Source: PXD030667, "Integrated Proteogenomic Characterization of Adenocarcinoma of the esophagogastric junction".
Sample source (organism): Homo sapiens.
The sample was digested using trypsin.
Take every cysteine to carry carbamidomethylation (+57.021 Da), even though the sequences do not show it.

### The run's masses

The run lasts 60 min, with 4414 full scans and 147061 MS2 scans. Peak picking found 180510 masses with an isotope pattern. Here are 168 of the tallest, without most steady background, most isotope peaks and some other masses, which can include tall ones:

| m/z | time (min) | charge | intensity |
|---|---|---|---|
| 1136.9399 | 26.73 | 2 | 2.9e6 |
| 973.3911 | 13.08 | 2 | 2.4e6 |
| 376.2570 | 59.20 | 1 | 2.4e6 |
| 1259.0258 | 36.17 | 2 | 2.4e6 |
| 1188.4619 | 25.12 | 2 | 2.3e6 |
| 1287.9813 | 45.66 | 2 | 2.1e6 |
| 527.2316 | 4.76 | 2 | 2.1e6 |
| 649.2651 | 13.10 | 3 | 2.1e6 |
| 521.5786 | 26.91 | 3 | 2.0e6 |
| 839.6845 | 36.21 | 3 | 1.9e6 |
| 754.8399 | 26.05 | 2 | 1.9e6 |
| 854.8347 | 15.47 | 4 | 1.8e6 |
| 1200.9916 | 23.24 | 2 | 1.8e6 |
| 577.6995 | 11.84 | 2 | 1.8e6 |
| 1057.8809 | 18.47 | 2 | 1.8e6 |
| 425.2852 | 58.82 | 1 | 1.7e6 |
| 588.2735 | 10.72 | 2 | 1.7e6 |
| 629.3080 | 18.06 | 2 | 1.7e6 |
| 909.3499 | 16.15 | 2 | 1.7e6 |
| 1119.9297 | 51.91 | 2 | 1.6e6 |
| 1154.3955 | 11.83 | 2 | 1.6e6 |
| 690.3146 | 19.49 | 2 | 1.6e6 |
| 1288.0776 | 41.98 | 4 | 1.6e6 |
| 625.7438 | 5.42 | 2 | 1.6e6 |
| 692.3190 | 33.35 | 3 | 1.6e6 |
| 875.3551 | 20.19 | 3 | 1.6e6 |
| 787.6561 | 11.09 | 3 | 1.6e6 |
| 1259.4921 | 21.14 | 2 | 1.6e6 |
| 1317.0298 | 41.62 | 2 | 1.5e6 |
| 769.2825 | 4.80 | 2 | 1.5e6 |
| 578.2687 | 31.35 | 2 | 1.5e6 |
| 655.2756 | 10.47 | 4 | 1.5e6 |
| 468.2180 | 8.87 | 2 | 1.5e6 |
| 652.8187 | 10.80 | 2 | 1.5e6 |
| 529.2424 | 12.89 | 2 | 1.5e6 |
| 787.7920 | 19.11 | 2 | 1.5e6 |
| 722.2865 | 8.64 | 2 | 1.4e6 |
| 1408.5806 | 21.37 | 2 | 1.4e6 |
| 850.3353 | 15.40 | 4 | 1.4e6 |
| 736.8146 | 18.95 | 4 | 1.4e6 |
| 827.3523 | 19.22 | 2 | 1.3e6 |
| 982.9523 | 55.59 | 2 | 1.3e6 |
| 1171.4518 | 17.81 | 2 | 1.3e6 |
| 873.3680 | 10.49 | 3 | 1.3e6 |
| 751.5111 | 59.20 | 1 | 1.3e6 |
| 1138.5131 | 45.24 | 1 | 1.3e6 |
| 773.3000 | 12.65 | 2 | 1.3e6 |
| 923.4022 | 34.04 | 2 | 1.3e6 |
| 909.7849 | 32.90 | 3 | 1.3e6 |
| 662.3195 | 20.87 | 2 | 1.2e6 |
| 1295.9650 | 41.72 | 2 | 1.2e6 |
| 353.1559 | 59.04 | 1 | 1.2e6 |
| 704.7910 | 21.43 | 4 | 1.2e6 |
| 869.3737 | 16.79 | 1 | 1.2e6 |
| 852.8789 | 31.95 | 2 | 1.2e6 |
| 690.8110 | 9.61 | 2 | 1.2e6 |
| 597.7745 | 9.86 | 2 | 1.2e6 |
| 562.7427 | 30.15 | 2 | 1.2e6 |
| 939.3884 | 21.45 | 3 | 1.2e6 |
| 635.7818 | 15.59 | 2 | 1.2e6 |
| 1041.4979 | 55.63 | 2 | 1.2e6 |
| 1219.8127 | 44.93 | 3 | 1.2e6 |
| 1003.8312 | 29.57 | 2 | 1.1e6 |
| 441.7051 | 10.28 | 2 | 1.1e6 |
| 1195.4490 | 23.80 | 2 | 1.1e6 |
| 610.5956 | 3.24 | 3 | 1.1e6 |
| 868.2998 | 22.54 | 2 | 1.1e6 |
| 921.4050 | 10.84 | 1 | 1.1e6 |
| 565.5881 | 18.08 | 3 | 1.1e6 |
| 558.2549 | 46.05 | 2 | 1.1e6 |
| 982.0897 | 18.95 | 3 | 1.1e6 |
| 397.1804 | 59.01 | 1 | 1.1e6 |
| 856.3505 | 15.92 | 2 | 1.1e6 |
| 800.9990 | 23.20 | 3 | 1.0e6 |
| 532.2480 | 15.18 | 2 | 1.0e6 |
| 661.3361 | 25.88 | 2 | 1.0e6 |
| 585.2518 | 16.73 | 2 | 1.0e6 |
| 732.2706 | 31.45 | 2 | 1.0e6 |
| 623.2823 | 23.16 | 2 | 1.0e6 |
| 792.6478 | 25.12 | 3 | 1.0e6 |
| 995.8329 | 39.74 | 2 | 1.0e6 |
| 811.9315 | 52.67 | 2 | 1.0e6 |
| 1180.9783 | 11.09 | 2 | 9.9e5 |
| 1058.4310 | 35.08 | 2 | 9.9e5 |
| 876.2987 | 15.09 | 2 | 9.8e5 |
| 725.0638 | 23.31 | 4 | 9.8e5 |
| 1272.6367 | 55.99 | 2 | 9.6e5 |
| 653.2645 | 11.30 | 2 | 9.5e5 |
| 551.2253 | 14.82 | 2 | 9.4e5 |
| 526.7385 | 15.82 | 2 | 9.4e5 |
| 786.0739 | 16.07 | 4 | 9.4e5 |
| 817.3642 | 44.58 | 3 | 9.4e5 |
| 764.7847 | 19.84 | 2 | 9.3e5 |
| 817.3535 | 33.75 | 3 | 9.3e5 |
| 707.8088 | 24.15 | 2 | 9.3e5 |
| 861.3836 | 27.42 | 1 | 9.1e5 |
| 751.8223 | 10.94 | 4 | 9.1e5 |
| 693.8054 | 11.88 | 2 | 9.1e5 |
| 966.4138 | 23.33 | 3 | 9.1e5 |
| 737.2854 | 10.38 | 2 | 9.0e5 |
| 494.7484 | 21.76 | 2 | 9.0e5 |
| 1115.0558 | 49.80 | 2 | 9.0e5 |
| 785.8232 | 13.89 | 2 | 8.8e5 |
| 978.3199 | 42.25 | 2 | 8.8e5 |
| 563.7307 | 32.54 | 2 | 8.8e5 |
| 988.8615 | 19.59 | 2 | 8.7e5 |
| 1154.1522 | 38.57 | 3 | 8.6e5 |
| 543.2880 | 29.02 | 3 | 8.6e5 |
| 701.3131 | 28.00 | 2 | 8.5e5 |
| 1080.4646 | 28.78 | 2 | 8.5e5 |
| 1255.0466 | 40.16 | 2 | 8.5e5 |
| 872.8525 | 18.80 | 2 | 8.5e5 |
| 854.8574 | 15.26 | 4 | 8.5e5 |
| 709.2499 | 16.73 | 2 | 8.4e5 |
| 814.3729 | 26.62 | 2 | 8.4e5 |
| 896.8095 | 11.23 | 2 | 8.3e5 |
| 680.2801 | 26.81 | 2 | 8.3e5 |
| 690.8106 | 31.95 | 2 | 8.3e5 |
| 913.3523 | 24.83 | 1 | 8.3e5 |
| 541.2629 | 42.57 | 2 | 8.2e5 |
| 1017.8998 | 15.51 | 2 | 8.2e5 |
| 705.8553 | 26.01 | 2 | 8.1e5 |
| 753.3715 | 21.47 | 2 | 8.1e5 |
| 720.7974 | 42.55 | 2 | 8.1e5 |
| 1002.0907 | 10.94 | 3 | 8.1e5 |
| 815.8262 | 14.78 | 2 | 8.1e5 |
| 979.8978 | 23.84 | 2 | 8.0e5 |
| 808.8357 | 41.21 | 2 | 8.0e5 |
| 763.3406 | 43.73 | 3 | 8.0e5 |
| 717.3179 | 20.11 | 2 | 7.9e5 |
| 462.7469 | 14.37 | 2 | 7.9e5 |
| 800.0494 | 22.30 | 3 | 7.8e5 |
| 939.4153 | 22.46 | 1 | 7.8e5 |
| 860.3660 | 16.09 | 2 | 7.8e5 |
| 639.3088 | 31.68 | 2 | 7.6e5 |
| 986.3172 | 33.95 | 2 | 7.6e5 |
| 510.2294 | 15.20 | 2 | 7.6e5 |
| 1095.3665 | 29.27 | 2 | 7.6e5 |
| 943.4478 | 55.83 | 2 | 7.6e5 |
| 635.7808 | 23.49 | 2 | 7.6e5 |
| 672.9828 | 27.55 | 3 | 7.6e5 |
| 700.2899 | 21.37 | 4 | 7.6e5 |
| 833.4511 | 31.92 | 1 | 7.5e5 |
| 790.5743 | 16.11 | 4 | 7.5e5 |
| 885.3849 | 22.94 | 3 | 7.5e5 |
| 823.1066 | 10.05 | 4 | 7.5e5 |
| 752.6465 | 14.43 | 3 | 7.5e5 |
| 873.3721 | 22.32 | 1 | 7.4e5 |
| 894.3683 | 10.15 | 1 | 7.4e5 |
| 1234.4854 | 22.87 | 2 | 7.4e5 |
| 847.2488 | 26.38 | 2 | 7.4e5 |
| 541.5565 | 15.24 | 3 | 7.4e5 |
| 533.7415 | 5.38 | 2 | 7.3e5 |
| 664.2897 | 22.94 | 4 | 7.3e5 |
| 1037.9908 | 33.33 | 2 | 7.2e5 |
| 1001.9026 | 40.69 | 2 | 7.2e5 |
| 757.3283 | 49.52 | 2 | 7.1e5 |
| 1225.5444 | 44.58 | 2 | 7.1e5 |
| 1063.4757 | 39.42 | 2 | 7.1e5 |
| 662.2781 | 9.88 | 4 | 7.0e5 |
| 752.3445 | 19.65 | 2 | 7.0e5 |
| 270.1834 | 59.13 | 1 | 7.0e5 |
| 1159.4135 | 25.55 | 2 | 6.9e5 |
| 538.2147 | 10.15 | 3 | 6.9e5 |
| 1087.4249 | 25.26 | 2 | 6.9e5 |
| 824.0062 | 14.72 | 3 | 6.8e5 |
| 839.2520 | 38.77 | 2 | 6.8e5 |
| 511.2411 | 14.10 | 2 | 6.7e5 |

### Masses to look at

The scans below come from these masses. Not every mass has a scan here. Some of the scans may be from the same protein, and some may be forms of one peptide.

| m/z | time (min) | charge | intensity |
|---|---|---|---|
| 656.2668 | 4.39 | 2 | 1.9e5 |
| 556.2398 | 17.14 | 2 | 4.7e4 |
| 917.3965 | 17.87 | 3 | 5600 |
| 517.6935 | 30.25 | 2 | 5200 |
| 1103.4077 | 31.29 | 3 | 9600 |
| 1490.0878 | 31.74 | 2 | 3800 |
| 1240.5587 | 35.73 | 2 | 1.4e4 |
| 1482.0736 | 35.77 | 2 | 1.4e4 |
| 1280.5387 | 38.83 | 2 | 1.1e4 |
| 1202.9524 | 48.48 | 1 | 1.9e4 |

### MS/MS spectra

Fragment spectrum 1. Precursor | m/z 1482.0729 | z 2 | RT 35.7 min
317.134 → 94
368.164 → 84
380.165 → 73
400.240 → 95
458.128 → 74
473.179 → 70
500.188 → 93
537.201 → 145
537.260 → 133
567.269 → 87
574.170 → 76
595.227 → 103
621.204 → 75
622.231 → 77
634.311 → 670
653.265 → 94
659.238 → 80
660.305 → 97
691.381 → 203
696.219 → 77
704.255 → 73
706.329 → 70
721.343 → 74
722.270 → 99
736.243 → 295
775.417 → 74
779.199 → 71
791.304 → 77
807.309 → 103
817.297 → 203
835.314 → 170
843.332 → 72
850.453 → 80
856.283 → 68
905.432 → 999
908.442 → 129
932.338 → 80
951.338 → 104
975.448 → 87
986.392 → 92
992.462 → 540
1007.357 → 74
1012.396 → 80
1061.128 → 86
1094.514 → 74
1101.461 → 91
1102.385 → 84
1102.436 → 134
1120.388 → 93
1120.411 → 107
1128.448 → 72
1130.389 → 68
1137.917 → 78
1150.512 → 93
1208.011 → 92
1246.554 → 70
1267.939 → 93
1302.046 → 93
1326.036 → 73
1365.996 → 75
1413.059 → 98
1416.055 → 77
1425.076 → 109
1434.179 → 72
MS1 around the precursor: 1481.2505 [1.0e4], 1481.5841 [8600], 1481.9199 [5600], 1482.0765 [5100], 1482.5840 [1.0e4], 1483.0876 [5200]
Suggested sequence: SGSMEEDVDTS[Phospho]PGGDYYTSPSSPTSSSR [55%]; SGSMEEDVDT[Phospho]SPGGDYYTSPSSPTSSSR [10%]; SGSMEEDVDTSPGGDYYT[Phospho]SPSSPTSSSR [10%]; SGSMEEDVDTSPGGDY[Phospho]YTSPSSPTSSSR [5%]
The site of the modification is ambiguous.
Annotated peaks (first sequence):
317.134 → 94 "?"
368.164 → 84 "?"
380.165 → 73 "?"
400.240 → 95 "?"
458.128 → 74 "?"
473.179 → 70 "?"
500.188 → 93 "?"
537.201 → 145 "?"
537.260 → 133 "y5"
567.269 → 87 "?"
574.170 → 76 "?"
595.227 → 103 "?"
621.204 → 75 "?"
622.231 → 77 "?"
634.311 → 670 "y6"
653.265 → 94 "?"
659.238 → 80 "?"
660.305 → 97 "?"
691.381 → 203 "?"
696.219 → 77 "?"
704.255 → 73 "?"
706.329 → 70 "?"
721.343 → 74 "y7"
722.270 → 99 "?"
736.243 → 295 "b7"
775.417 → 74 "?"
779.199 → 71 "?"
791.304 → 77 "?"
807.309 → 103 "?"
817.297 → 203 "b8-H2O"
835.314 → 170 "b8"
843.332 → 72 "?"
850.453 → 80 "?"
856.283 → 68 "?"
905.432 → 999 "y9"
908.442 → 129 "?"
932.338 → 80 "b9-H2O"
951.338 → 104 "?"
975.448 → 87 "y10-NH3"
986.392 → 92 "?"
992.462 → 540 "y10"
1007.357 → 74 "?"
1012.396 → 80 "?"
1061.128 → 86 "?"
1094.514 → 74 "?"
1101.461 → 91 "?"
1102.385 → 84 "?"
1102.436 → 134 "?"
1120.388 → 93 "?"
1120.411 → 107 "b11-H3PO4"
1128.448 → 72 "?"
1130.389 → 68 "?"
1137.917 → 78 "?"
1150.512 → 93 "?"
1208.011 → 92 "?"
1246.554 → 70 "?"
1267.939 → 93 "?"
1302.046 → 93 "?"
1326.036 → 73 "?"
1365.996 → 75 "?"
1413.059 → 98 "?"
1416.055 → 77 "?"
1425.076 → 109 "?"
1434.179 → 72 "?"

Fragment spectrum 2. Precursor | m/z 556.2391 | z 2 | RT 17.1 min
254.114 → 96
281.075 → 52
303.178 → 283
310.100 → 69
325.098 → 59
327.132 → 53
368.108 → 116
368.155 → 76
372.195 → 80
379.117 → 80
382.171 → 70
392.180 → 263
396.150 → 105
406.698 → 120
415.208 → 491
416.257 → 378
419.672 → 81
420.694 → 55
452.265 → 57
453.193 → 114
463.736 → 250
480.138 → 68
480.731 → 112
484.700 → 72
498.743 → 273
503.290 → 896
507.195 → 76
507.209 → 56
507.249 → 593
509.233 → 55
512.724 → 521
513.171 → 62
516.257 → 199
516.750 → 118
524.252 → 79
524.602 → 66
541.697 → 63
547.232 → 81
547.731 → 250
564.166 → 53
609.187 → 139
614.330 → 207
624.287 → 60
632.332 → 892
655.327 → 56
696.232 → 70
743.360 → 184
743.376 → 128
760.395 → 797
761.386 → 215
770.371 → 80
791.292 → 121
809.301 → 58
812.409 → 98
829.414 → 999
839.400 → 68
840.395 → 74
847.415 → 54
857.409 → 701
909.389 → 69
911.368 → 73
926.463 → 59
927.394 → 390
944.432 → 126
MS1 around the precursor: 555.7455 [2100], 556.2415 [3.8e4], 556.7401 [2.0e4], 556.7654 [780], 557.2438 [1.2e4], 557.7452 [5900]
Suggested sequence: SPS[Phospho]QESIGAR [99%]
Annotated peaks:
254.114 → 96 "b3-H3PO4"
281.075 → 52 "?"
303.178 → 283 "y3"
310.100 → 69 "?"
325.098 → 59 "?"
327.132 → 53 "?"
368.108 → 116 "?"
368.155 → 76 "?"
372.195 → 80 "y7-NH3++"
379.117 → 80 "?"
382.171 → 70 "b4-H3PO4"
392.180 → 263 "?"
396.150 → 105 "?"
406.698 → 120 "?"
415.208 → 491 "y8-H3PO4++"
416.257 → 378 "y4"
419.672 → 81 "?"
420.694 → 55 "?"
452.265 → 57 "?"
453.193 → 114 "?"
463.736 → 250 "y9-H3PO4++"
480.138 → 68 "b4"
480.731 → 112 "?"
484.700 → 72 "?"
498.743 → 273 "?"
503.290 → 896 "y5"
507.195 → 76 "?"
507.209 → 56 "?"
507.249 → 593 "prec-H3PO4++"
509.233 → 55 "?"
512.724 → 521 "y9++"
513.171 → 62 "?"
516.257 → 199 "?"
516.750 → 118 "?"
524.252 → 79 "?"
524.602 → 66 "?"
541.697 → 63 "?"
547.232 → 81 "prec-H2O++"
547.731 → 250 "prec-NH3++"
564.166 → 53 "?"
609.187 → 139 "b5"
614.330 → 207 "y6-H2O"
624.287 → 60 "?"
632.332 → 892 "y6"
655.327 → 56 "?"
696.232 → 70 "b6"
743.360 → 184 "?"
743.376 → 128 "y7-NH3"
760.395 → 797 "y7"
761.386 → 215 "?"
770.371 → 80 "?"
791.292 → 121 "b7-H2O"
809.301 → 58 "b7"
812.409 → 98 "?"
829.414 → 999 "y8-H3PO4"
839.400 → 68 "b9-H3PO4"
840.395 → 74 "?"
847.415 → 54 "?"
857.409 → 701 "?"
909.389 → 69 "y8-H2O"
911.368 → 73 "?"
926.463 → 59 "y9-H3PO4"
927.394 → 390 "y8"
944.432 → 126 "?"

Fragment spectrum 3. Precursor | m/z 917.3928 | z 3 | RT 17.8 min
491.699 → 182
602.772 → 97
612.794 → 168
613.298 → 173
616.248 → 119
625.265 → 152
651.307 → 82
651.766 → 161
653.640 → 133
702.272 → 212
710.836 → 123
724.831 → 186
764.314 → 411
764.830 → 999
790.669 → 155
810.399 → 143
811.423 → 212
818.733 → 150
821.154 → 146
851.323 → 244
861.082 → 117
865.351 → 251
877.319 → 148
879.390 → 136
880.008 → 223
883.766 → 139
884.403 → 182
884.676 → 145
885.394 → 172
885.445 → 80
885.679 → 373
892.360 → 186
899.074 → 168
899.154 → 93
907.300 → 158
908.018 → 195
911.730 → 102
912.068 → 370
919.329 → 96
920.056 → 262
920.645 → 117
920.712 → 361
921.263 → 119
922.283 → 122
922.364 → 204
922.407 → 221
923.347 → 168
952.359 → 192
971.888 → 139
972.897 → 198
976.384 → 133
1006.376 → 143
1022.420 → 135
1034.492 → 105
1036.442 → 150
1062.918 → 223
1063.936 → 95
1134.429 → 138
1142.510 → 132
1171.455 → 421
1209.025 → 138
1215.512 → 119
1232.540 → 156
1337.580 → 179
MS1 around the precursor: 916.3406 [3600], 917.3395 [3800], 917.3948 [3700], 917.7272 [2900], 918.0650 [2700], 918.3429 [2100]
Suggested sequence: S[Phospho]RGSGHSQEQPAPQPSGGDPSPPQER [50%]; SRGS[Phospho]GHSQEQPAPQPSGGDPSPPQER [20%]; SRGSGHS[Phospho]QEQPAPQPSGGDPSPPQER [15%]
The site of the modification is ambiguous.
Annotated peaks (first sequence):
491.699 → 182 "?"
602.772 → 97 "b12-H3PO4++"
612.794 → 168 "?"
613.298 → 173 "?"
616.248 → 119 "b11++"
625.265 → 152 "?"
651.307 → 82 "b7-H3PO4"
651.766 → 161 "b12++"
653.640 → 133 "?"
702.272 → 212 "?"
710.836 → 123 "?"
724.831 → 186 "y14++"
764.314 → 411 "b14++"
764.830 → 999 "?"
790.669 → 155 "?"
810.399 → 143 "y7"
811.423 → 212 "?"
818.733 → 150 "?"
821.154 → 146 "?"
851.323 → 244 "?"
861.082 → 117 "?"
865.351 → 251 "?"
877.319 → 148 "b8"
879.390 → 136 "?"
880.008 → 223 "?"
883.766 → 139 "?"
884.403 → 182 "?"
884.676 → 145 "?"
885.394 → 172 "?"
885.445 → 80 "?"
885.679 → 373 "?"
892.360 → 186 "?"
899.074 → 168 "?"
899.154 → 93 "?"
907.300 → 158 "?"
908.018 → 195 "?"
911.730 → 102 "prec-NH3+++"
912.068 → 370 "?"
919.329 → 96 "?"
920.056 → 262 "?"
920.645 → 117 "?"
920.712 → 361 "?"
921.263 → 119 "?"
922.283 → 122 "?"
922.364 → 204 "?"
922.407 → 221 "?"
923.347 → 168 "?"
952.359 → 192 "?"
971.888 → 139 "?"
972.897 → 198 "?"
976.384 → 133 "?"
1006.376 → 143 "b9"
1022.420 → 135 "?"
1034.492 → 105 "?"
1036.442 → 150 "b10-H3PO4"
1062.918 → 223 "b21++"
1063.936 → 95 "?"
1134.429 → 138 "b10"
1142.510 → 132 "?"
1171.455 → 421 "?"
1209.025 → 138 "?"
1215.512 → 119 "b24-NH3++"
1232.540 → 156 "?"
1337.580 → 179 "?"

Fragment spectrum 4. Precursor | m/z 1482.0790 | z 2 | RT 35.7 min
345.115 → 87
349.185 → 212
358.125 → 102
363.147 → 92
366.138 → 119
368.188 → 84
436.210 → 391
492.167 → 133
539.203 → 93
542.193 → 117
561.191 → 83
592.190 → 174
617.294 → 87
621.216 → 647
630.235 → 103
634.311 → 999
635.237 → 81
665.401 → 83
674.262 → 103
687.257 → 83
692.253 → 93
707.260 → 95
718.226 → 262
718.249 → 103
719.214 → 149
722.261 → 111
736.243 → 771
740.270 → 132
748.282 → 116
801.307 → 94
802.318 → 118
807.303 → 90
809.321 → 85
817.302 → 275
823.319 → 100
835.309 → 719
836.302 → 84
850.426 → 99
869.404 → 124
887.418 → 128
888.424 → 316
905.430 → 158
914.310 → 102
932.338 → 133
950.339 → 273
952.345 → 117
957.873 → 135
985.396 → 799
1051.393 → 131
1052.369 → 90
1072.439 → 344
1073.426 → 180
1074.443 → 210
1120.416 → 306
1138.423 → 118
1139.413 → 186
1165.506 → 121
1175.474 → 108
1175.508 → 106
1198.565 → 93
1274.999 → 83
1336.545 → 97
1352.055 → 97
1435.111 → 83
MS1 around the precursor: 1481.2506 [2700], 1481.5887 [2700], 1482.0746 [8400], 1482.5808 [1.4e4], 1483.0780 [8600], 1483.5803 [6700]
Suggested sequence: SGSMEEDVDTSPGGDYYTSPSS[Phospho]PTSSSR [95%]
Annotated peaks:
345.115 → 87 "?"
349.185 → 212 "y3"
358.125 → 102 "?"
363.147 → 92 "?"
366.138 → 119 "?"
368.188 → 84 "?"
436.210 → 391 "y4"
492.167 → 133 "b5"
539.203 → 93 "?"
542.193 → 117 "?"
561.191 → 83 "?"
592.190 → 174 "?"
617.294 → 87 "y6-NH3"
621.216 → 647 "b6"
630.235 → 103 "?"
634.311 → 999 "y6"
635.237 → 81 "?"
665.401 → 83 "?"
674.262 → 103 "?"
687.257 → 83 "?"
692.253 → 93 "?"
707.260 → 95 "?"
718.226 → 262 "b7-H2O"
718.249 → 103 "?"
719.214 → 149 "?"
722.261 → 111 "?"
736.243 → 771 "b7"
740.270 → 132 "?"
748.282 → 116 "?"
801.307 → 94 "y7"
802.318 → 118 "?"
807.303 → 90 "?"
809.321 → 85 "?"
817.302 → 275 "b8-H2O"
823.319 → 100 "?"
835.309 → 719 "b8"
836.302 → 84 "?"
850.426 → 99 "?"
869.404 → 124 "?"
887.418 → 128 "y9-H3PO4"
888.424 → 316 "?"
905.430 → 158 "?"
914.310 → 102 "?"
932.338 → 133 "b9-H2O"
950.339 → 273 "b9"
952.345 → 117 "?"
957.873 → 135 "?"
985.396 → 799 "y9"
1051.393 → 131 "b10"
1052.369 → 90 "?"
1072.439 → 344 "y10"
1073.426 → 180 "?"
1074.443 → 210 "?"
1120.416 → 306 "b11-H2O"
1138.423 → 118 "b11"
1139.413 → 186 "?"
1165.506 → 121 "?"
1175.474 → 108 "?"
1175.508 → 106 "?"
1198.565 → 93 "?"
1274.999 → 83 "?"
1336.545 → 97 "y12"
1352.055 → 97 "?"
1435.111 → 83 "?"

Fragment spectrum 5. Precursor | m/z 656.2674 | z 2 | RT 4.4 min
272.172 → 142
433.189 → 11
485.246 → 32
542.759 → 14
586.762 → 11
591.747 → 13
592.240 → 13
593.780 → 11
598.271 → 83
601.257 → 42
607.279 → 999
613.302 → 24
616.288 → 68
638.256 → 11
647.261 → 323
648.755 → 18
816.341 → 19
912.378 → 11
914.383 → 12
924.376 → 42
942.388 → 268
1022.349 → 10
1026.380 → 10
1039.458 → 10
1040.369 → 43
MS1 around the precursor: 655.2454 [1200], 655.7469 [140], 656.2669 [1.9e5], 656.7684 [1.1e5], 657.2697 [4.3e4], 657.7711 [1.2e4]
Suggested sequence: ERDAEQSGS[Phospho]PR [98%]
Annotated peaks:
272.172 → 142 "y2"
433.189 → 11 "?"
485.246 → 32 "y5-H3PO4"
542.759 → 14 "y10-H3PO4++"
586.762 → 11 "?"
591.747 → 13 "y10++"
592.240 → 13 "?"
593.780 → 11 "?"
598.271 → 83 "?"
601.257 → 42 "b5"
607.279 → 999 "prec-H3PO4++"
613.302 → 24 "y6-H3PO4"
616.288 → 68 "?"
638.256 → 11 "?"
647.261 → 323 "prec-H2O++"
648.755 → 18 "?"
816.341 → 19 "b7"
912.378 → 11 "?"
914.383 → 12 "?"
924.376 → 42 "?"
942.388 → 268 "b9-H3PO4"
1022.349 → 10 "b9-H2O"
1026.380 → 10 "y9"
1039.458 → 10 "b10-H3PO4"
1040.369 → 43 "b9"

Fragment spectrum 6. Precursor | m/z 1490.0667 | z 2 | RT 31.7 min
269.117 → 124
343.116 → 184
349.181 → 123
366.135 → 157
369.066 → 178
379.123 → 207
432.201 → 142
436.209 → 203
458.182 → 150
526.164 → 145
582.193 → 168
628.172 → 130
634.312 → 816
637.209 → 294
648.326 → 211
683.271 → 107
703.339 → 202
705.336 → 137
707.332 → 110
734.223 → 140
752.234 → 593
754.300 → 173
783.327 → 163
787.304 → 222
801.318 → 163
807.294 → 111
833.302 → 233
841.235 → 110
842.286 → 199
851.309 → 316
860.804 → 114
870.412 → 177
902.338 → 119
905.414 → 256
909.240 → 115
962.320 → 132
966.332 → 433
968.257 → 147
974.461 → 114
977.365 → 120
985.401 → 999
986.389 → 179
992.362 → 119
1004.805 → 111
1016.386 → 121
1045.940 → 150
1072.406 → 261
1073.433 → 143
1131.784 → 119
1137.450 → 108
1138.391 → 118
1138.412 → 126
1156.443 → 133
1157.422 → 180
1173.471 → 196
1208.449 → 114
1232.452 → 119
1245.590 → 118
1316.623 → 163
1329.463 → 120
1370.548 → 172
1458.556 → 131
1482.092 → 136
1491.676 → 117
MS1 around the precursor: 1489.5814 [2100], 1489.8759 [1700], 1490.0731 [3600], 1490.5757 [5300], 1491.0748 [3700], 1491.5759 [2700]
Relative to scan 4, the neutral mass is about 15.98 Da heavier. The peaks in common include scan 4's y3, y4, y6, y7 and y9. Moved by the same mass: scan 4's b7 to 752.234, b9 to 966.332.
Suggested sequence: SGSM[Oxidation]EEDVDTSPGGDYYTSPSS[Phospho]PTSSSR [80%]; SGSM[Oxidation]EEDVDTSPGGDYYTS[Phospho]PSSPTSSSR [5%]
The site of the modification is ambiguous.
Annotated peaks (first sequence):
269.117 → 124 "?"
343.116 → 184 "?"
349.181 → 123 "y3"
366.135 → 157 "?"
369.066 → 178 "?"
379.123 → 207 "b4"
432.201 → 142 "?"
436.209 → 203 "y4"
458.182 → 150 "?"
526.164 → 145 "?"
582.193 → 168 "?"
628.172 → 130 "?"
634.312 → 816 "y6"
637.209 → 294 "b6"
648.326 → 211 "?"
683.271 → 107 "?"
703.339 → 202 "y7-H3PO4"
705.336 → 137 "?"
707.332 → 110 "?"
734.223 → 140 "b7-H2O"
752.234 → 593 "b7"
754.300 → 173 "?"
783.327 → 163 "?"
787.304 → 222 "b8-CH4SO"
801.318 → 163 "y7"
807.294 → 111 "?"
833.302 → 233 "b8-H2O"
841.235 → 110 "?"
842.286 → 199 "?"
851.309 → 316 "b8"
860.804 → 114 "?"
870.412 → 177 "?"
902.338 → 119 "?"
905.414 → 256 "?"
909.240 → 115 "?"
962.320 → 132 "?"
966.332 → 433 "b9"
968.257 → 147 "?"
974.461 → 114 "?"
977.365 → 120 "?"
985.401 → 999 "y9"
986.389 → 179 "?"
992.362 → 119 "?"
1004.805 → 111 "?"
1016.386 → 121 "?"
1045.940 → 150 "?"
1072.406 → 261 "?"
1073.433 → 143 "?"
1131.784 → 119 "?"
1137.450 → 108 "?"
1138.391 → 118 "?"
1138.412 → 126 "?"
1156.443 → 133 "y11-NH3"
1157.422 → 180 "?"
1173.471 → 196 "y11"
1208.449 → 114 "?"
1232.452 → 119 "?"
1245.590 → 118 "?"
1316.623 → 163 "?"
1329.463 → 120 "?"
1370.548 → 172 "?"
1458.556 → 131 "?"
1482.092 → 136 "?"
1491.676 → 117 "?"

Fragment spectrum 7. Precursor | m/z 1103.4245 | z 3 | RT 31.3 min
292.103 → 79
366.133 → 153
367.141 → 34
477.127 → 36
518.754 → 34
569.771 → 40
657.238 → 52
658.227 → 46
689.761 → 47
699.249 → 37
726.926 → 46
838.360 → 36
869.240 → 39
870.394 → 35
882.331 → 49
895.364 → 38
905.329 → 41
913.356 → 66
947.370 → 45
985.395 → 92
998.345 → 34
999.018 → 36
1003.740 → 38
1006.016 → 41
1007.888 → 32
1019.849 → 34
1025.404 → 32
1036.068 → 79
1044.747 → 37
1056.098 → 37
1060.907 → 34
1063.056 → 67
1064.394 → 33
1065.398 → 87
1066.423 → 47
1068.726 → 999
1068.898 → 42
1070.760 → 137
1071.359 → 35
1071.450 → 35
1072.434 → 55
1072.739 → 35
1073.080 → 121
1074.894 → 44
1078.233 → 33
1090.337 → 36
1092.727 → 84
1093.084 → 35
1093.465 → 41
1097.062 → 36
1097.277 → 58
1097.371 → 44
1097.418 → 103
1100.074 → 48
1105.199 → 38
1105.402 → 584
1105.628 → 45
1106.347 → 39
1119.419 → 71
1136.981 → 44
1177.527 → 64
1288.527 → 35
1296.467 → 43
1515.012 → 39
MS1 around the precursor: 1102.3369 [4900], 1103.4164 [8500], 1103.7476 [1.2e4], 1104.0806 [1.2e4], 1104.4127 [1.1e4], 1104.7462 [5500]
Suggested sequence: no reliable match

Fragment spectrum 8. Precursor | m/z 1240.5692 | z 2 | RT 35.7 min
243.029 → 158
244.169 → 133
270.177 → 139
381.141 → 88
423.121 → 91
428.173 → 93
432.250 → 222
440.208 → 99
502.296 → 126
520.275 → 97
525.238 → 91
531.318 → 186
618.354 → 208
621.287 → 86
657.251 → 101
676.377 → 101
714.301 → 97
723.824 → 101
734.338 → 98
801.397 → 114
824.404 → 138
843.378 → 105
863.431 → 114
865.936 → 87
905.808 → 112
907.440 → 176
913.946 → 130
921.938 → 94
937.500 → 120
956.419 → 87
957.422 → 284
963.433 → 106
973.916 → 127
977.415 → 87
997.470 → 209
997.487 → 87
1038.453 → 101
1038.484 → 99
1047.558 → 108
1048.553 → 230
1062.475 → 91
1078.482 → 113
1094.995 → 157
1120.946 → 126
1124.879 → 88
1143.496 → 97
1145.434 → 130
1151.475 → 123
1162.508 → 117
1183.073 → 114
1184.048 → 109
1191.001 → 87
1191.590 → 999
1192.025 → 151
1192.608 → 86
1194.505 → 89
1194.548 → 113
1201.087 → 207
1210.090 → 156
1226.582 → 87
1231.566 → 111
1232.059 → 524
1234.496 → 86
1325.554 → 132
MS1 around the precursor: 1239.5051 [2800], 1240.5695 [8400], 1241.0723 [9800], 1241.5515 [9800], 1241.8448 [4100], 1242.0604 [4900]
Suggested sequence: VGLSPDSPAGDRNS[Phospho]VGSEGSVGSIR [30%]; VGLSPDSPAGDRNSVGS[Phospho]EGSVGSIR [30%]; VGLSPDS[Phospho]PAGDRNSVGSEGSVGSIR [15%]; VGLSPDSPAGDRNSVGSEGS[Phospho]VGSIR [15%]
The site of the modification is ambiguous.
Annotated peaks (first sequence):
243.029 → 158 "?"
244.169 → 133 "?"
270.177 → 139 "b3"
381.141 → 88 "?"
423.121 → 91 "?"
428.173 → 93 "?"
432.250 → 222 "y4"
440.208 → 99 "?"
502.296 → 126 "?"
520.275 → 97 "?"
525.238 → 91 "?"
531.318 → 186 "y5"
618.354 → 208 "y6"
621.287 → 86 "?"
657.251 → 101 "?"
676.377 → 101 "?"
714.301 → 97 "?"
723.824 → 101 "?"
734.338 → 98 "y14-NH3++"
801.397 → 114 "?"
824.404 → 138 "b9"
843.378 → 105 "?"
863.431 → 114 "b10-H2O"
865.936 → 87 "?"
905.808 → 112 "?"
907.440 → 176 "y19-H3PO4++"
913.946 → 130 "?"
921.938 → 94 "?"
937.500 → 120 "?"
956.419 → 87 "y19++"
957.422 → 284 "?"
963.433 → 106 "?"
973.916 → 127 "?"
977.415 → 87 "?"
997.470 → 209 "?"
997.487 → 87 "?"
1038.453 → 101 "?"
1038.484 → 99 "?"
1047.558 → 108 "?"
1048.553 → 230 "?"
1062.475 → 91 "y21++"
1078.482 → 113 "?"
1094.995 → 157 "?"
1120.946 → 126 "?"
1124.879 → 88 "?"
1143.496 → 97 "?"
1145.434 → 130 "?"
1151.475 → 123 "?"
1162.508 → 117 "y23++"
1183.073 → 114 "?"
1184.048 → 109 "?"
1191.001 → 87 "y24++"
1191.590 → 999 "prec-H3PO4++"
1192.025 → 151 "?"
1192.608 → 86 "?"
1194.505 → 89 "?"
1194.548 → 113 "?"
1201.087 → 207 "?"
1210.090 → 156 "?"
1226.582 → 87 "?"
1231.566 → 111 "prec-H2O++"
1232.059 → 524 "prec-NH3++"
1234.496 → 86 "?"
1325.554 → 132 "?"

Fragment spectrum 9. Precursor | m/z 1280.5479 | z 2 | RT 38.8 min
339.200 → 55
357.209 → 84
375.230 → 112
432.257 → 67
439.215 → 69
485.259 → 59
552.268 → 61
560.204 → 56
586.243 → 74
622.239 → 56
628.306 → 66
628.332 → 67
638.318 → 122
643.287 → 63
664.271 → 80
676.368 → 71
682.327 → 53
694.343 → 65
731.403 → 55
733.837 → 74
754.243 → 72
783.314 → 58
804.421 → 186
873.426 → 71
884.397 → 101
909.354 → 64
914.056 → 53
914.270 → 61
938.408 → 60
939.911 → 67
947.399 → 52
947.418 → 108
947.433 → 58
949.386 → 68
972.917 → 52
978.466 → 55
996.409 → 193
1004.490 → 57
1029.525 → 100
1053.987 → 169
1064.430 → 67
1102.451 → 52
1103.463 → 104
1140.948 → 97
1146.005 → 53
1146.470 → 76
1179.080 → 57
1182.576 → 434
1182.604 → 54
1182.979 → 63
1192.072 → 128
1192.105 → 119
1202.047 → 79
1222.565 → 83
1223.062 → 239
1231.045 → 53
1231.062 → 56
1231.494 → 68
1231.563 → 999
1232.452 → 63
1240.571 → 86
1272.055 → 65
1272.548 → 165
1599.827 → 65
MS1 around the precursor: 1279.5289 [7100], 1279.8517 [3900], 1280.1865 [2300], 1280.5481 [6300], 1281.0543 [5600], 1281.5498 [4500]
Suggested sequence: VGLSPDSPAGDRNS[Phospho]VGS[Phospho]EGSVGSIR [70%]; VGLSPDS[Phospho]PAGDRNSVGS[Phospho]EGSVGSIR [10%]
The site of the modification is ambiguous.
Annotated peaks (first sequence):
339.200 → 55 "b4-H2O"
357.209 → 84 "b4"
375.230 → 112 "y3"
432.257 → 67 "y4"
439.215 → 69 "?"
485.259 → 59 "?"
552.268 → 61 "?"
560.204 → 56 "?"
586.243 → 74 "?"
622.239 → 56 "?"
628.306 → 66 "?"
628.332 → 67 "?"
638.318 → 122 "b7-H2O"
643.287 → 63 "?"
664.271 → 80 "?"
676.368 → 71 "?"
682.327 → 53 "?"
694.343 → 65 "?"
731.403 → 55 "?"
733.837 → 74 "y14-H3PO4++"
754.243 → 72 "?"
783.314 → 58 "?"
804.421 → 186 "y8"
873.426 → 71 "y9-H3PO4"
884.397 → 101 "?"
909.354 → 64 "?"
914.056 → 53 "?"
914.270 → 61 "?"
938.408 → 60 "?"
939.911 → 67 "?"
947.399 → 52 "?"
947.418 → 108 "?"
947.433 → 58 "y19-H3PO4++"
949.386 → 68 "?"
972.917 → 52 "?"
978.466 → 55 "b11-H2O"
996.409 → 193 "y19++"
1004.490 → 57 "?"
1029.525 → 100 "y11-H3PO4"
1053.987 → 169 "?"
1064.430 → 67 "?"
1102.451 → 52 "y21++"
1103.463 → 104 "?"
1140.948 → 97 "?"
1146.005 → 53 "?"
1146.470 → 76 "?"
1179.080 → 57 "?"
1182.576 → 434 "?"
1182.604 → 54 "?"
1182.979 → 63 "?"
1192.072 → 128 "?"
1192.105 → 119 "?"
1202.047 → 79 "?"
1222.565 → 83 "?"
1223.062 → 239 "?"
1231.045 → 53 "y24++"
1231.062 → 56 "?"
1231.494 → 68 "?"
1231.563 → 999 "prec-H3PO4++"
1232.452 → 63 "?"
1240.571 → 86 "?"
1272.055 → 65 "prec-NH3++"
1272.548 → 165 "prec-NH3++ iso1"
1599.827 → 65 "?"

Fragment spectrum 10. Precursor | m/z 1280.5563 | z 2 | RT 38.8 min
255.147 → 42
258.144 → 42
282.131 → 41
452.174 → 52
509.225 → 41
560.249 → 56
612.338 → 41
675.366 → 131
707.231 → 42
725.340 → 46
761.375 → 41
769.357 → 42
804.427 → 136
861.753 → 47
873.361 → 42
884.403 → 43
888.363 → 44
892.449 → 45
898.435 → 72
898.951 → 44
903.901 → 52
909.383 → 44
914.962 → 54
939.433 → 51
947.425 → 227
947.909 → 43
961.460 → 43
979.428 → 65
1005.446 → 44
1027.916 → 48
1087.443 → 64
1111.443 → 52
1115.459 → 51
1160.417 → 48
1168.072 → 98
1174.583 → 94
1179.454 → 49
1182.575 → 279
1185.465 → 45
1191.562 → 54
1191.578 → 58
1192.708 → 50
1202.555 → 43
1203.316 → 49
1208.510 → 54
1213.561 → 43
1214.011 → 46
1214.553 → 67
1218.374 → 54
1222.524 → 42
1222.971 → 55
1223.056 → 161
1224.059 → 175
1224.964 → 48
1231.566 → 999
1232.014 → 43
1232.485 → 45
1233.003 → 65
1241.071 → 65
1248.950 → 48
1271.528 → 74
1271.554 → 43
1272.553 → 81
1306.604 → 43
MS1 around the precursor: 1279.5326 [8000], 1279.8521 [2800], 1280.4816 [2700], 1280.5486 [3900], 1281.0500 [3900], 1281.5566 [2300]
Suggested sequence: VGLSPDSPAGDRNS[Phospho]VGS[Phospho]EGSVGSIR [30%]; VGLSPDS[Phospho]PAGDRNSVGS[Phospho]EGSVGSIR [15%]; VGLSPDS[Phospho]PAGDRNS[Phospho]VGSEGSVGSIR [5%]
The site of the modification is ambiguous.
Annotated peaks (first sequence):
255.147 → 42 "?"
258.144 → 42 "internal GLS"
282.131 → 41 "?"
452.174 → 52 "?"
509.225 → 41 "?"
560.249 → 56 "?"
612.338 → 41 "?"
675.366 → 131 "y7"
707.231 → 42 "?"
725.340 → 46 "?"
761.375 → 41 "?"
769.357 → 42 "?"
804.427 → 136 "y8"
861.753 → 47 "?"
873.361 → 42 "?"
884.403 → 43 "?"
888.363 → 44 "?"
892.449 → 45 "?"
898.435 → 72 "?"
898.951 → 44 "?"
903.901 → 52 "y18-H3PO4++"
909.383 → 44 "?"
914.962 → 54 "?"
939.433 → 51 "?"
947.425 → 227 "y19-H3PO4++"
947.909 → 43 "?"
961.460 → 43 "?"
979.428 → 65 "?"
1005.446 → 44 "?"
1027.916 → 48 "?"
1087.443 → 64 "?"
1111.443 → 52 "?"
1115.459 → 51 "?"
1160.417 → 48 "?"
1168.072 → 98 "?"
1174.583 → 94 "?"
1179.454 → 49 "?"
1182.575 → 279 "?"
1185.465 → 45 "?"
1191.562 → 54 "?"
1191.578 → 58 "?"
1192.708 → 50 "?"
1202.555 → 43 "?"
1203.316 → 49 "?"
1208.510 → 54 "?"
1213.561 → 43 "?"
1214.011 → 46 "?"
1214.553 → 67 "?"
1218.374 → 54 "?"
1222.524 → 42 "y24-NH3++"
1222.971 → 55 "?"
1223.056 → 161 "?"
1224.059 → 175 "?"
1224.964 → 48 "?"
1231.566 → 999 "prec-H3PO4++"
1232.014 → 43 "?"
1232.485 → 45 "?"
1233.003 → 65 "?"
1241.071 → 65 "?"
1248.950 → 48 "?"
1271.528 → 74 "?"
1271.554 → 43 "prec-H2O++"
1272.553 → 81 "?"
1306.604 → 43 "?"

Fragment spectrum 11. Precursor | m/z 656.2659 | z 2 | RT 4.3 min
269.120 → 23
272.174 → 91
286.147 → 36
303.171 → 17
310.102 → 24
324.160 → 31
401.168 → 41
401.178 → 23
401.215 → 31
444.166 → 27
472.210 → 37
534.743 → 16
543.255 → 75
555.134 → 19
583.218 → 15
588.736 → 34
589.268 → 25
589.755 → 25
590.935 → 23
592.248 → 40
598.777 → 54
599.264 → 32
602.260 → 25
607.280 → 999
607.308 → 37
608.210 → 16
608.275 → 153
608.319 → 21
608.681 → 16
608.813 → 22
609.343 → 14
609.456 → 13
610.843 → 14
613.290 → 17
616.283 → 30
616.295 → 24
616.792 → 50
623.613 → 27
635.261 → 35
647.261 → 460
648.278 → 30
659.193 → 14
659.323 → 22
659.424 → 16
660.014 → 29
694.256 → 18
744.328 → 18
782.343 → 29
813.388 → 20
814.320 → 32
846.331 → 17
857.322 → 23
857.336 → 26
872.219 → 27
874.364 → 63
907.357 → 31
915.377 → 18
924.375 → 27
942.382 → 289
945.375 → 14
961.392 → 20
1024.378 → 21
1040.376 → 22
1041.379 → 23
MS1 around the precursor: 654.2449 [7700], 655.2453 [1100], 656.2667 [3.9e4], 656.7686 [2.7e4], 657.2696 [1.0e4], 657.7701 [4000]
Suggested sequence: ERDAEQSGS[Phospho]PR [85%]; ERDAEQS[Phospho]GSPR [10%]
The site of the modification is ambiguous.
Annotated peaks (first sequence):
269.120 → 23 "b2-NH3"
272.174 → 91 "y2"
286.147 → 36 "b2"
303.171 → 17 "?"
310.102 → 24 "?"
324.160 → 31 "?"
401.168 → 41 "?"
401.178 → 23 "b3"
401.215 → 31 "?"
444.166 → 27 "?"
472.210 → 37 "b4"
534.743 → 16 "?"
543.255 → 75 "?"
555.134 → 19 "?"
583.218 → 15 "y5"
588.736 → 34 "?"
589.268 → 25 "?"
589.755 → 25 "?"
590.935 → 23 "?"
592.248 → 40 "?"
598.777 → 54 "?"
599.264 → 32 "?"
602.260 → 25 "?"
607.280 → 999 "prec-H3PO4++"
607.308 → 37 "?"
608.210 → 16 "?"
608.275 → 153 "?"
608.319 → 21 "?"
608.681 → 16 "?"
608.813 → 22 "?"
609.343 → 14 "?"
609.456 → 13 "?"
610.843 → 14 "?"
613.290 → 17 "y6-H3PO4"
616.283 → 30 "?"
616.295 → 24 "?"
616.792 → 50 "?"
623.613 → 27 "?"
635.261 → 35 "?"
647.261 → 460 "prec-H2O++"
648.278 → 30 "?"
659.193 → 14 "?"
659.323 → 22 "?"
659.424 → 16 "?"
660.014 → 29 "?"
694.256 → 18 "y6-NH3"
744.328 → 18 "?"
782.343 → 29 "?"
813.388 → 20 "y8-H3PO4"
814.320 → 32 "?"
846.331 → 17 "?"
857.322 → 23 "?"
857.336 → 26 "?"
872.219 → 27 "?"
874.364 → 63 "?"
907.357 → 31 "?"
915.377 → 18 "?"
924.375 → 27 "?"
942.382 → 289 "b9-H3PO4"
945.375 → 14 "?"
961.392 → 20 "?"
1024.378 → 21 "?"
1040.376 → 22 "b9"
1041.379 → 23 "b9 iso1"

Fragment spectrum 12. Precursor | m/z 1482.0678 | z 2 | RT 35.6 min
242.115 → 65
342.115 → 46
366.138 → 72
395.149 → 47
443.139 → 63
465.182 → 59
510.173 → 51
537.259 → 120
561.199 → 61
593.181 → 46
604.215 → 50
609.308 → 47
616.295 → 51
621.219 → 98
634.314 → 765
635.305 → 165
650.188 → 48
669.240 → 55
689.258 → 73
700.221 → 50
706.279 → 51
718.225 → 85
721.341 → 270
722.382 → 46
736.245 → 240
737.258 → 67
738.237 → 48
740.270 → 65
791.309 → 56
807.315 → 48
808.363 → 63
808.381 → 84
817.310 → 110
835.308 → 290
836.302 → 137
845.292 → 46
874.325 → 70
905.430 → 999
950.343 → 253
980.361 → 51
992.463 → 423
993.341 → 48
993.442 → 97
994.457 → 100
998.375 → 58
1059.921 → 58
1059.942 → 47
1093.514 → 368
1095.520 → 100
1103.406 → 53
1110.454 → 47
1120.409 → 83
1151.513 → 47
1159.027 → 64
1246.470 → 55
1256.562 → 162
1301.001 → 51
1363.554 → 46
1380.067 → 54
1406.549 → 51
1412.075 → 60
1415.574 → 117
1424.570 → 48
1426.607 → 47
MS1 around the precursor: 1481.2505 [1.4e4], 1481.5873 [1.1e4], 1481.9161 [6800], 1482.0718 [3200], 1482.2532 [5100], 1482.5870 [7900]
Same precursor as scan 4 and at about the same time. A modification may sit on another residue here, which would move the fragments between the two sites. The peaks in common include that scan's b6, b7, b8, b9 and y6.
Suggested sequence: SGSMEEDVDTS[Phospho]PGGDYYTSPSSPTSSSR [80%]; SGSMEEDVDT[Phospho]SPGGDYYTSPSSPTSSSR [15%]
The site of the modification is ambiguous.
Annotated peaks (first sequence):
242.115 → 65 "?"
342.115 → 46 "?"
366.138 → 72 "?"
395.149 → 47 "?"
443.139 → 63 "?"
465.182 → 59 "?"
510.173 → 51 "?"
537.259 → 120 "y5"
561.199 → 61 "?"
593.181 → 46 "?"
604.215 → 50 "?"
609.308 → 47 "?"
616.295 → 51 "y6-H2O"
621.219 → 98 "b6"
634.314 → 765 "y6"
635.305 → 165 "?"
650.188 → 48 "?"
669.240 → 55 "?"
689.258 → 73 "?"
700.221 → 50 "?"
706.279 → 51 "?"
718.225 → 85 "b7-H2O"
721.341 → 270 "y7"
722.382 → 46 "?"
736.245 → 240 "b7"
737.258 → 67 "?"
738.237 → 48 "?"
740.270 → 65 "?"
791.309 → 56 "?"
807.315 → 48 "a8"
808.363 → 63 "?"
808.381 → 84 "y8"
817.310 → 110 "b8-H2O"
835.308 → 290 "b8"
836.302 → 137 "?"
845.292 → 46 "?"
874.325 → 70 "?"
905.430 → 999 "y9"
950.343 → 253 "b9"
980.361 → 51 "?"
992.463 → 423 "y10"
993.341 → 48 "?"
993.442 → 97 "?"
994.457 → 100 "?"
998.375 → 58 "?"
1059.921 → 58 "?"
1059.942 → 47 "?"
1093.514 → 368 "y11"
1095.520 → 100 "?"
1103.406 → 53 "?"
1110.454 → 47 "?"
1120.409 → 83 "b11-H3PO4"
1151.513 → 47 "?"
1159.027 → 64 "?"
1246.470 → 55 "?"
1256.562 → 162 "y12"
1301.001 → 51 "y24++"
1363.554 → 46 "?"
1380.067 → 54 "?"
1406.549 → 51 "?"
1412.075 → 60 "?"
1415.574 → 117 "?"
1424.570 → 48 "?"
1426.607 → 47 "?"

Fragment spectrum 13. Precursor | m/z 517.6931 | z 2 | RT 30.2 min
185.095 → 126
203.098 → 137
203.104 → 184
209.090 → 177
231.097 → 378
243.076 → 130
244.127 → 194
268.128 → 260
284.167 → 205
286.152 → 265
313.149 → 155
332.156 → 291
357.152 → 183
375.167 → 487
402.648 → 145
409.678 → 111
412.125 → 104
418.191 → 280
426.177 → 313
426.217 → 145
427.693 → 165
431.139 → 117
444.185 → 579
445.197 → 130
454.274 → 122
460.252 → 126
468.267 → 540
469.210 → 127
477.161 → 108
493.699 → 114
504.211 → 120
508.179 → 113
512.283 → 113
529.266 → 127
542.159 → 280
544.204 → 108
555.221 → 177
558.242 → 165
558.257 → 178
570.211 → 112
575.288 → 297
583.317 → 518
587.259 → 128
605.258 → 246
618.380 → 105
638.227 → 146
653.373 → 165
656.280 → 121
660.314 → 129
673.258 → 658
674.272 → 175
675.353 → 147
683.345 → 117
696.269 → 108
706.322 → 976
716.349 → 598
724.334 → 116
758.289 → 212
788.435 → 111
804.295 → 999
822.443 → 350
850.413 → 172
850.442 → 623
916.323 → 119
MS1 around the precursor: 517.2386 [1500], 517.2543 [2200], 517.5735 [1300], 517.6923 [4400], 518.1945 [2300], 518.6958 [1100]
Suggested sequence: TEMDKS[Phospho]PF [99%]
Annotated peaks:
185.095 → 126 "?"
203.098 → 137 "?"
203.104 → 184 "a2"
209.090 → 177 "?"
231.097 → 378 "b2"
243.076 → 130 "?"
244.127 → 194 "?"
268.128 → 260 "?"
284.167 → 205 "?"
286.152 → 265 "?"
313.149 → 155 "?"
332.156 → 291 "y3-H3PO4"
357.152 → 183 "?"
375.167 → 487 "internal MDK"
402.648 → 145 "y6++"
409.678 → 111 "?"
412.125 → 104 "y3-H2O"
418.191 → 280 "y7-H3PO4++"
426.177 → 313 "?"
426.217 → 145 "?"
427.693 → 165 "?"
431.139 → 117 "?"
444.185 → 579 "?"
445.197 → 130 "?"
454.274 → 122 "?"
460.252 → 126 "y4-H3PO4"
468.267 → 540 "?"
469.210 → 127 "?"
477.161 → 108 "b4"
493.699 → 114 "?"
504.211 → 120 "internal EMDK"
508.179 → 113 "internal DKS[Phospho]P"
512.283 → 113 "?"
529.266 → 127 "?"
542.159 → 280 "?"
544.204 → 108 "?"
555.221 → 177 "?"
558.242 → 165 "y4"
558.257 → 178 "?"
570.211 → 112 "?"
575.288 → 297 "y5-H3PO4"
583.317 → 518 "?"
587.259 → 128 "b5-H2O"
605.258 → 246 "b5"
618.380 → 105 "?"
638.227 → 146 "?"
653.373 → 165 "?"
656.280 → 121 "?"
660.314 → 129 "?"
673.258 → 658 "y5"
674.272 → 175 "b6-H3PO4"
675.353 → 147 "?"
683.345 → 117 "?"
696.269 → 108 "?"
706.322 → 976 "y6-H3PO4"
716.349 → 598 "?"
724.334 → 116 "?"
758.289 → 212 "?"
788.435 → 111 "?"
804.295 → 999 "y6"
822.443 → 350 "?"
850.413 → 172 "?"
850.442 → 623 "?"
916.323 → 119 "y7-NH3"

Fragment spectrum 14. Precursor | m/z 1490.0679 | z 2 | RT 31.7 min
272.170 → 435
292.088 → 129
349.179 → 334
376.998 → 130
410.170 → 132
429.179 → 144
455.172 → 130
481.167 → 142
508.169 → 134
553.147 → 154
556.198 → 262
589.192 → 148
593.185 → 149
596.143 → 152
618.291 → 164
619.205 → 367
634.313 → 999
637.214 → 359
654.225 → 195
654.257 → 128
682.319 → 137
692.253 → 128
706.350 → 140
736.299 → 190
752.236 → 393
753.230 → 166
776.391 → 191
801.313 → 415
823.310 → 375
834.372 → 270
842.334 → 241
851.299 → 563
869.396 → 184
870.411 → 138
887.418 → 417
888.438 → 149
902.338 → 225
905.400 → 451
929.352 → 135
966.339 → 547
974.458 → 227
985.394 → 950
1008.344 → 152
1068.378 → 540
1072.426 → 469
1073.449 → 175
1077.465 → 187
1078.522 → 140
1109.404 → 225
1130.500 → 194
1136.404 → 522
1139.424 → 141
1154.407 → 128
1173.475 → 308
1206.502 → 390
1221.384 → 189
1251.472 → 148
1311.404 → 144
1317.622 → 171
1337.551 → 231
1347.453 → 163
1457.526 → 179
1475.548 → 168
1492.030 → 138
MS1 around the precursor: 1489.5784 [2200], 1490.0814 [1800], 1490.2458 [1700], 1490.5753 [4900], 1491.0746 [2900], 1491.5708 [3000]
Against scan 4, this peptide measures about 15.98 Da heavier. The peaks in common include that scan's y3, y6, y7, y9 and y10. Shifted by that mass: scan 4's b7 to 752.236, b8 to 851.299, b9 to 966.339, b11 to 1154.407.
Suggested sequence: SGSM[Oxidation]EEDVDTSPGGDYYTSPSS[Phospho]PTSSSR [75%]; SGSM[Oxidation]EEDVDTSPGGDYYTSPS[Phospho]SPTSSSR [10%]
The site of the modification is ambiguous.
Annotated peaks (first sequence):
272.170 → 435 "?"
292.088 → 129 "?"
349.179 → 334 "y3"
376.998 → 130 "?"
410.170 → 132 "?"
429.179 → 144 "?"
455.172 → 130 "?"
481.167 → 142 "?"
508.169 → 134 "b5"
553.147 → 154 "?"
556.198 → 262 "?"
589.192 → 148 "?"
593.185 → 149 "?"
596.143 → 152 "?"
618.291 → 164 "?"
619.205 → 367 "b6-H2O"
634.313 → 999 "y6"
637.214 → 359 "b6"
654.225 → 195 "?"
654.257 → 128 "?"
682.319 → 137 "?"
692.253 → 128 "?"
706.350 → 140 "?"
736.299 → 190 "?"
752.236 → 393 "b7"
753.230 → 166 "?"
776.391 → 191 "?"
801.313 → 415 "y7"
823.310 → 375 "a8"
834.372 → 270 "?"
842.334 → 241 "?"
851.299 → 563 "b8"
869.396 → 184 "?"
870.411 → 138 "?"
887.418 → 417 "y9-H3PO4"
888.438 → 149 "?"
902.338 → 225 "b9-CH4SO"
905.400 → 451 "?"
929.352 → 135 "?"
966.339 → 547 "b9"
974.458 → 227 "y10-H3PO4"
985.394 → 950 "y9"
1008.344 → 152 "?"
1068.378 → 540 "?"
1072.426 → 469 "y10"
1073.449 → 175 "?"
1077.465 → 187 "?"
1078.522 → 140 "?"
1109.404 → 225 "?"
1130.500 → 194 "?"
1136.404 → 522 "b11-H2O"
1139.424 → 141 "?"
1154.407 → 128 "b11"
1173.475 → 308 "y11"
1206.502 → 390 "?"
1221.384 → 189 "?"
1251.472 → 148 "b12"
1311.404 → 144 "?"
1317.622 → 171 "?"
1337.551 → 231 "?"
1347.453 → 163 "?"
1457.526 → 179 "?"
1475.548 → 168 "?"
1492.030 → 138 "?"

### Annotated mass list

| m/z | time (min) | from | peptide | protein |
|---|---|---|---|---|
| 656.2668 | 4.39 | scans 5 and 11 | ERDAEQSGS[Phospho]PR | NFIC |
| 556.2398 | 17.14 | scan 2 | SPS[Phospho]QESIGAR | CASKIN2 |
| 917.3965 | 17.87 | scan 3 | S[Phospho]RGSGHSQEQPAPQPSGGDPSPPQER (site uncertain) | CASKIN2 |
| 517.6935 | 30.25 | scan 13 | TEMDKS[Phospho]PF | NFIC |
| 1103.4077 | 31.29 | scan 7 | unknown | - |
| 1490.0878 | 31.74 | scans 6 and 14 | SGSM[Oxidation]EEDVDTSPGGDYYTSPSS[Phospho]PTSSSR (site uncertain) | NFIC |
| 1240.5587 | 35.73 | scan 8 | VGLSPDSPAGDRNS[Phospho]VGSEGSVGSIR (site uncertain) | CASKIN2 |
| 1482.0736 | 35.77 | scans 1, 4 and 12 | SGSMEEDVDTSPGGDYYTSPSS[Phospho]PTSSSR | NFIC |
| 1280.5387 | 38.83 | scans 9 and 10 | VGLSPDSPAGDRNS[Phospho]VGS[Phospho]EGSVGSIR (uncertain) | CASKIN2, if the peptide is right |
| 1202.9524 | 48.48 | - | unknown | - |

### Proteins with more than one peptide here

- Scans 1, 4, 5, 6, 11, 12, 13 and 14: 3 peptides of Nuclear factor 1 C-type (NFIC, P08651). These scans cover residues 186-196, 284-311 and 328-335 of its 508 residues.
- Scans 2, 3 and 8: 3 peptides of Caskin-2 (CASKIN2, Q8WXE0). These scans cover residues 390-414 and 695-730 of its 1202 residues. Scans 9 and 10 may belong here too.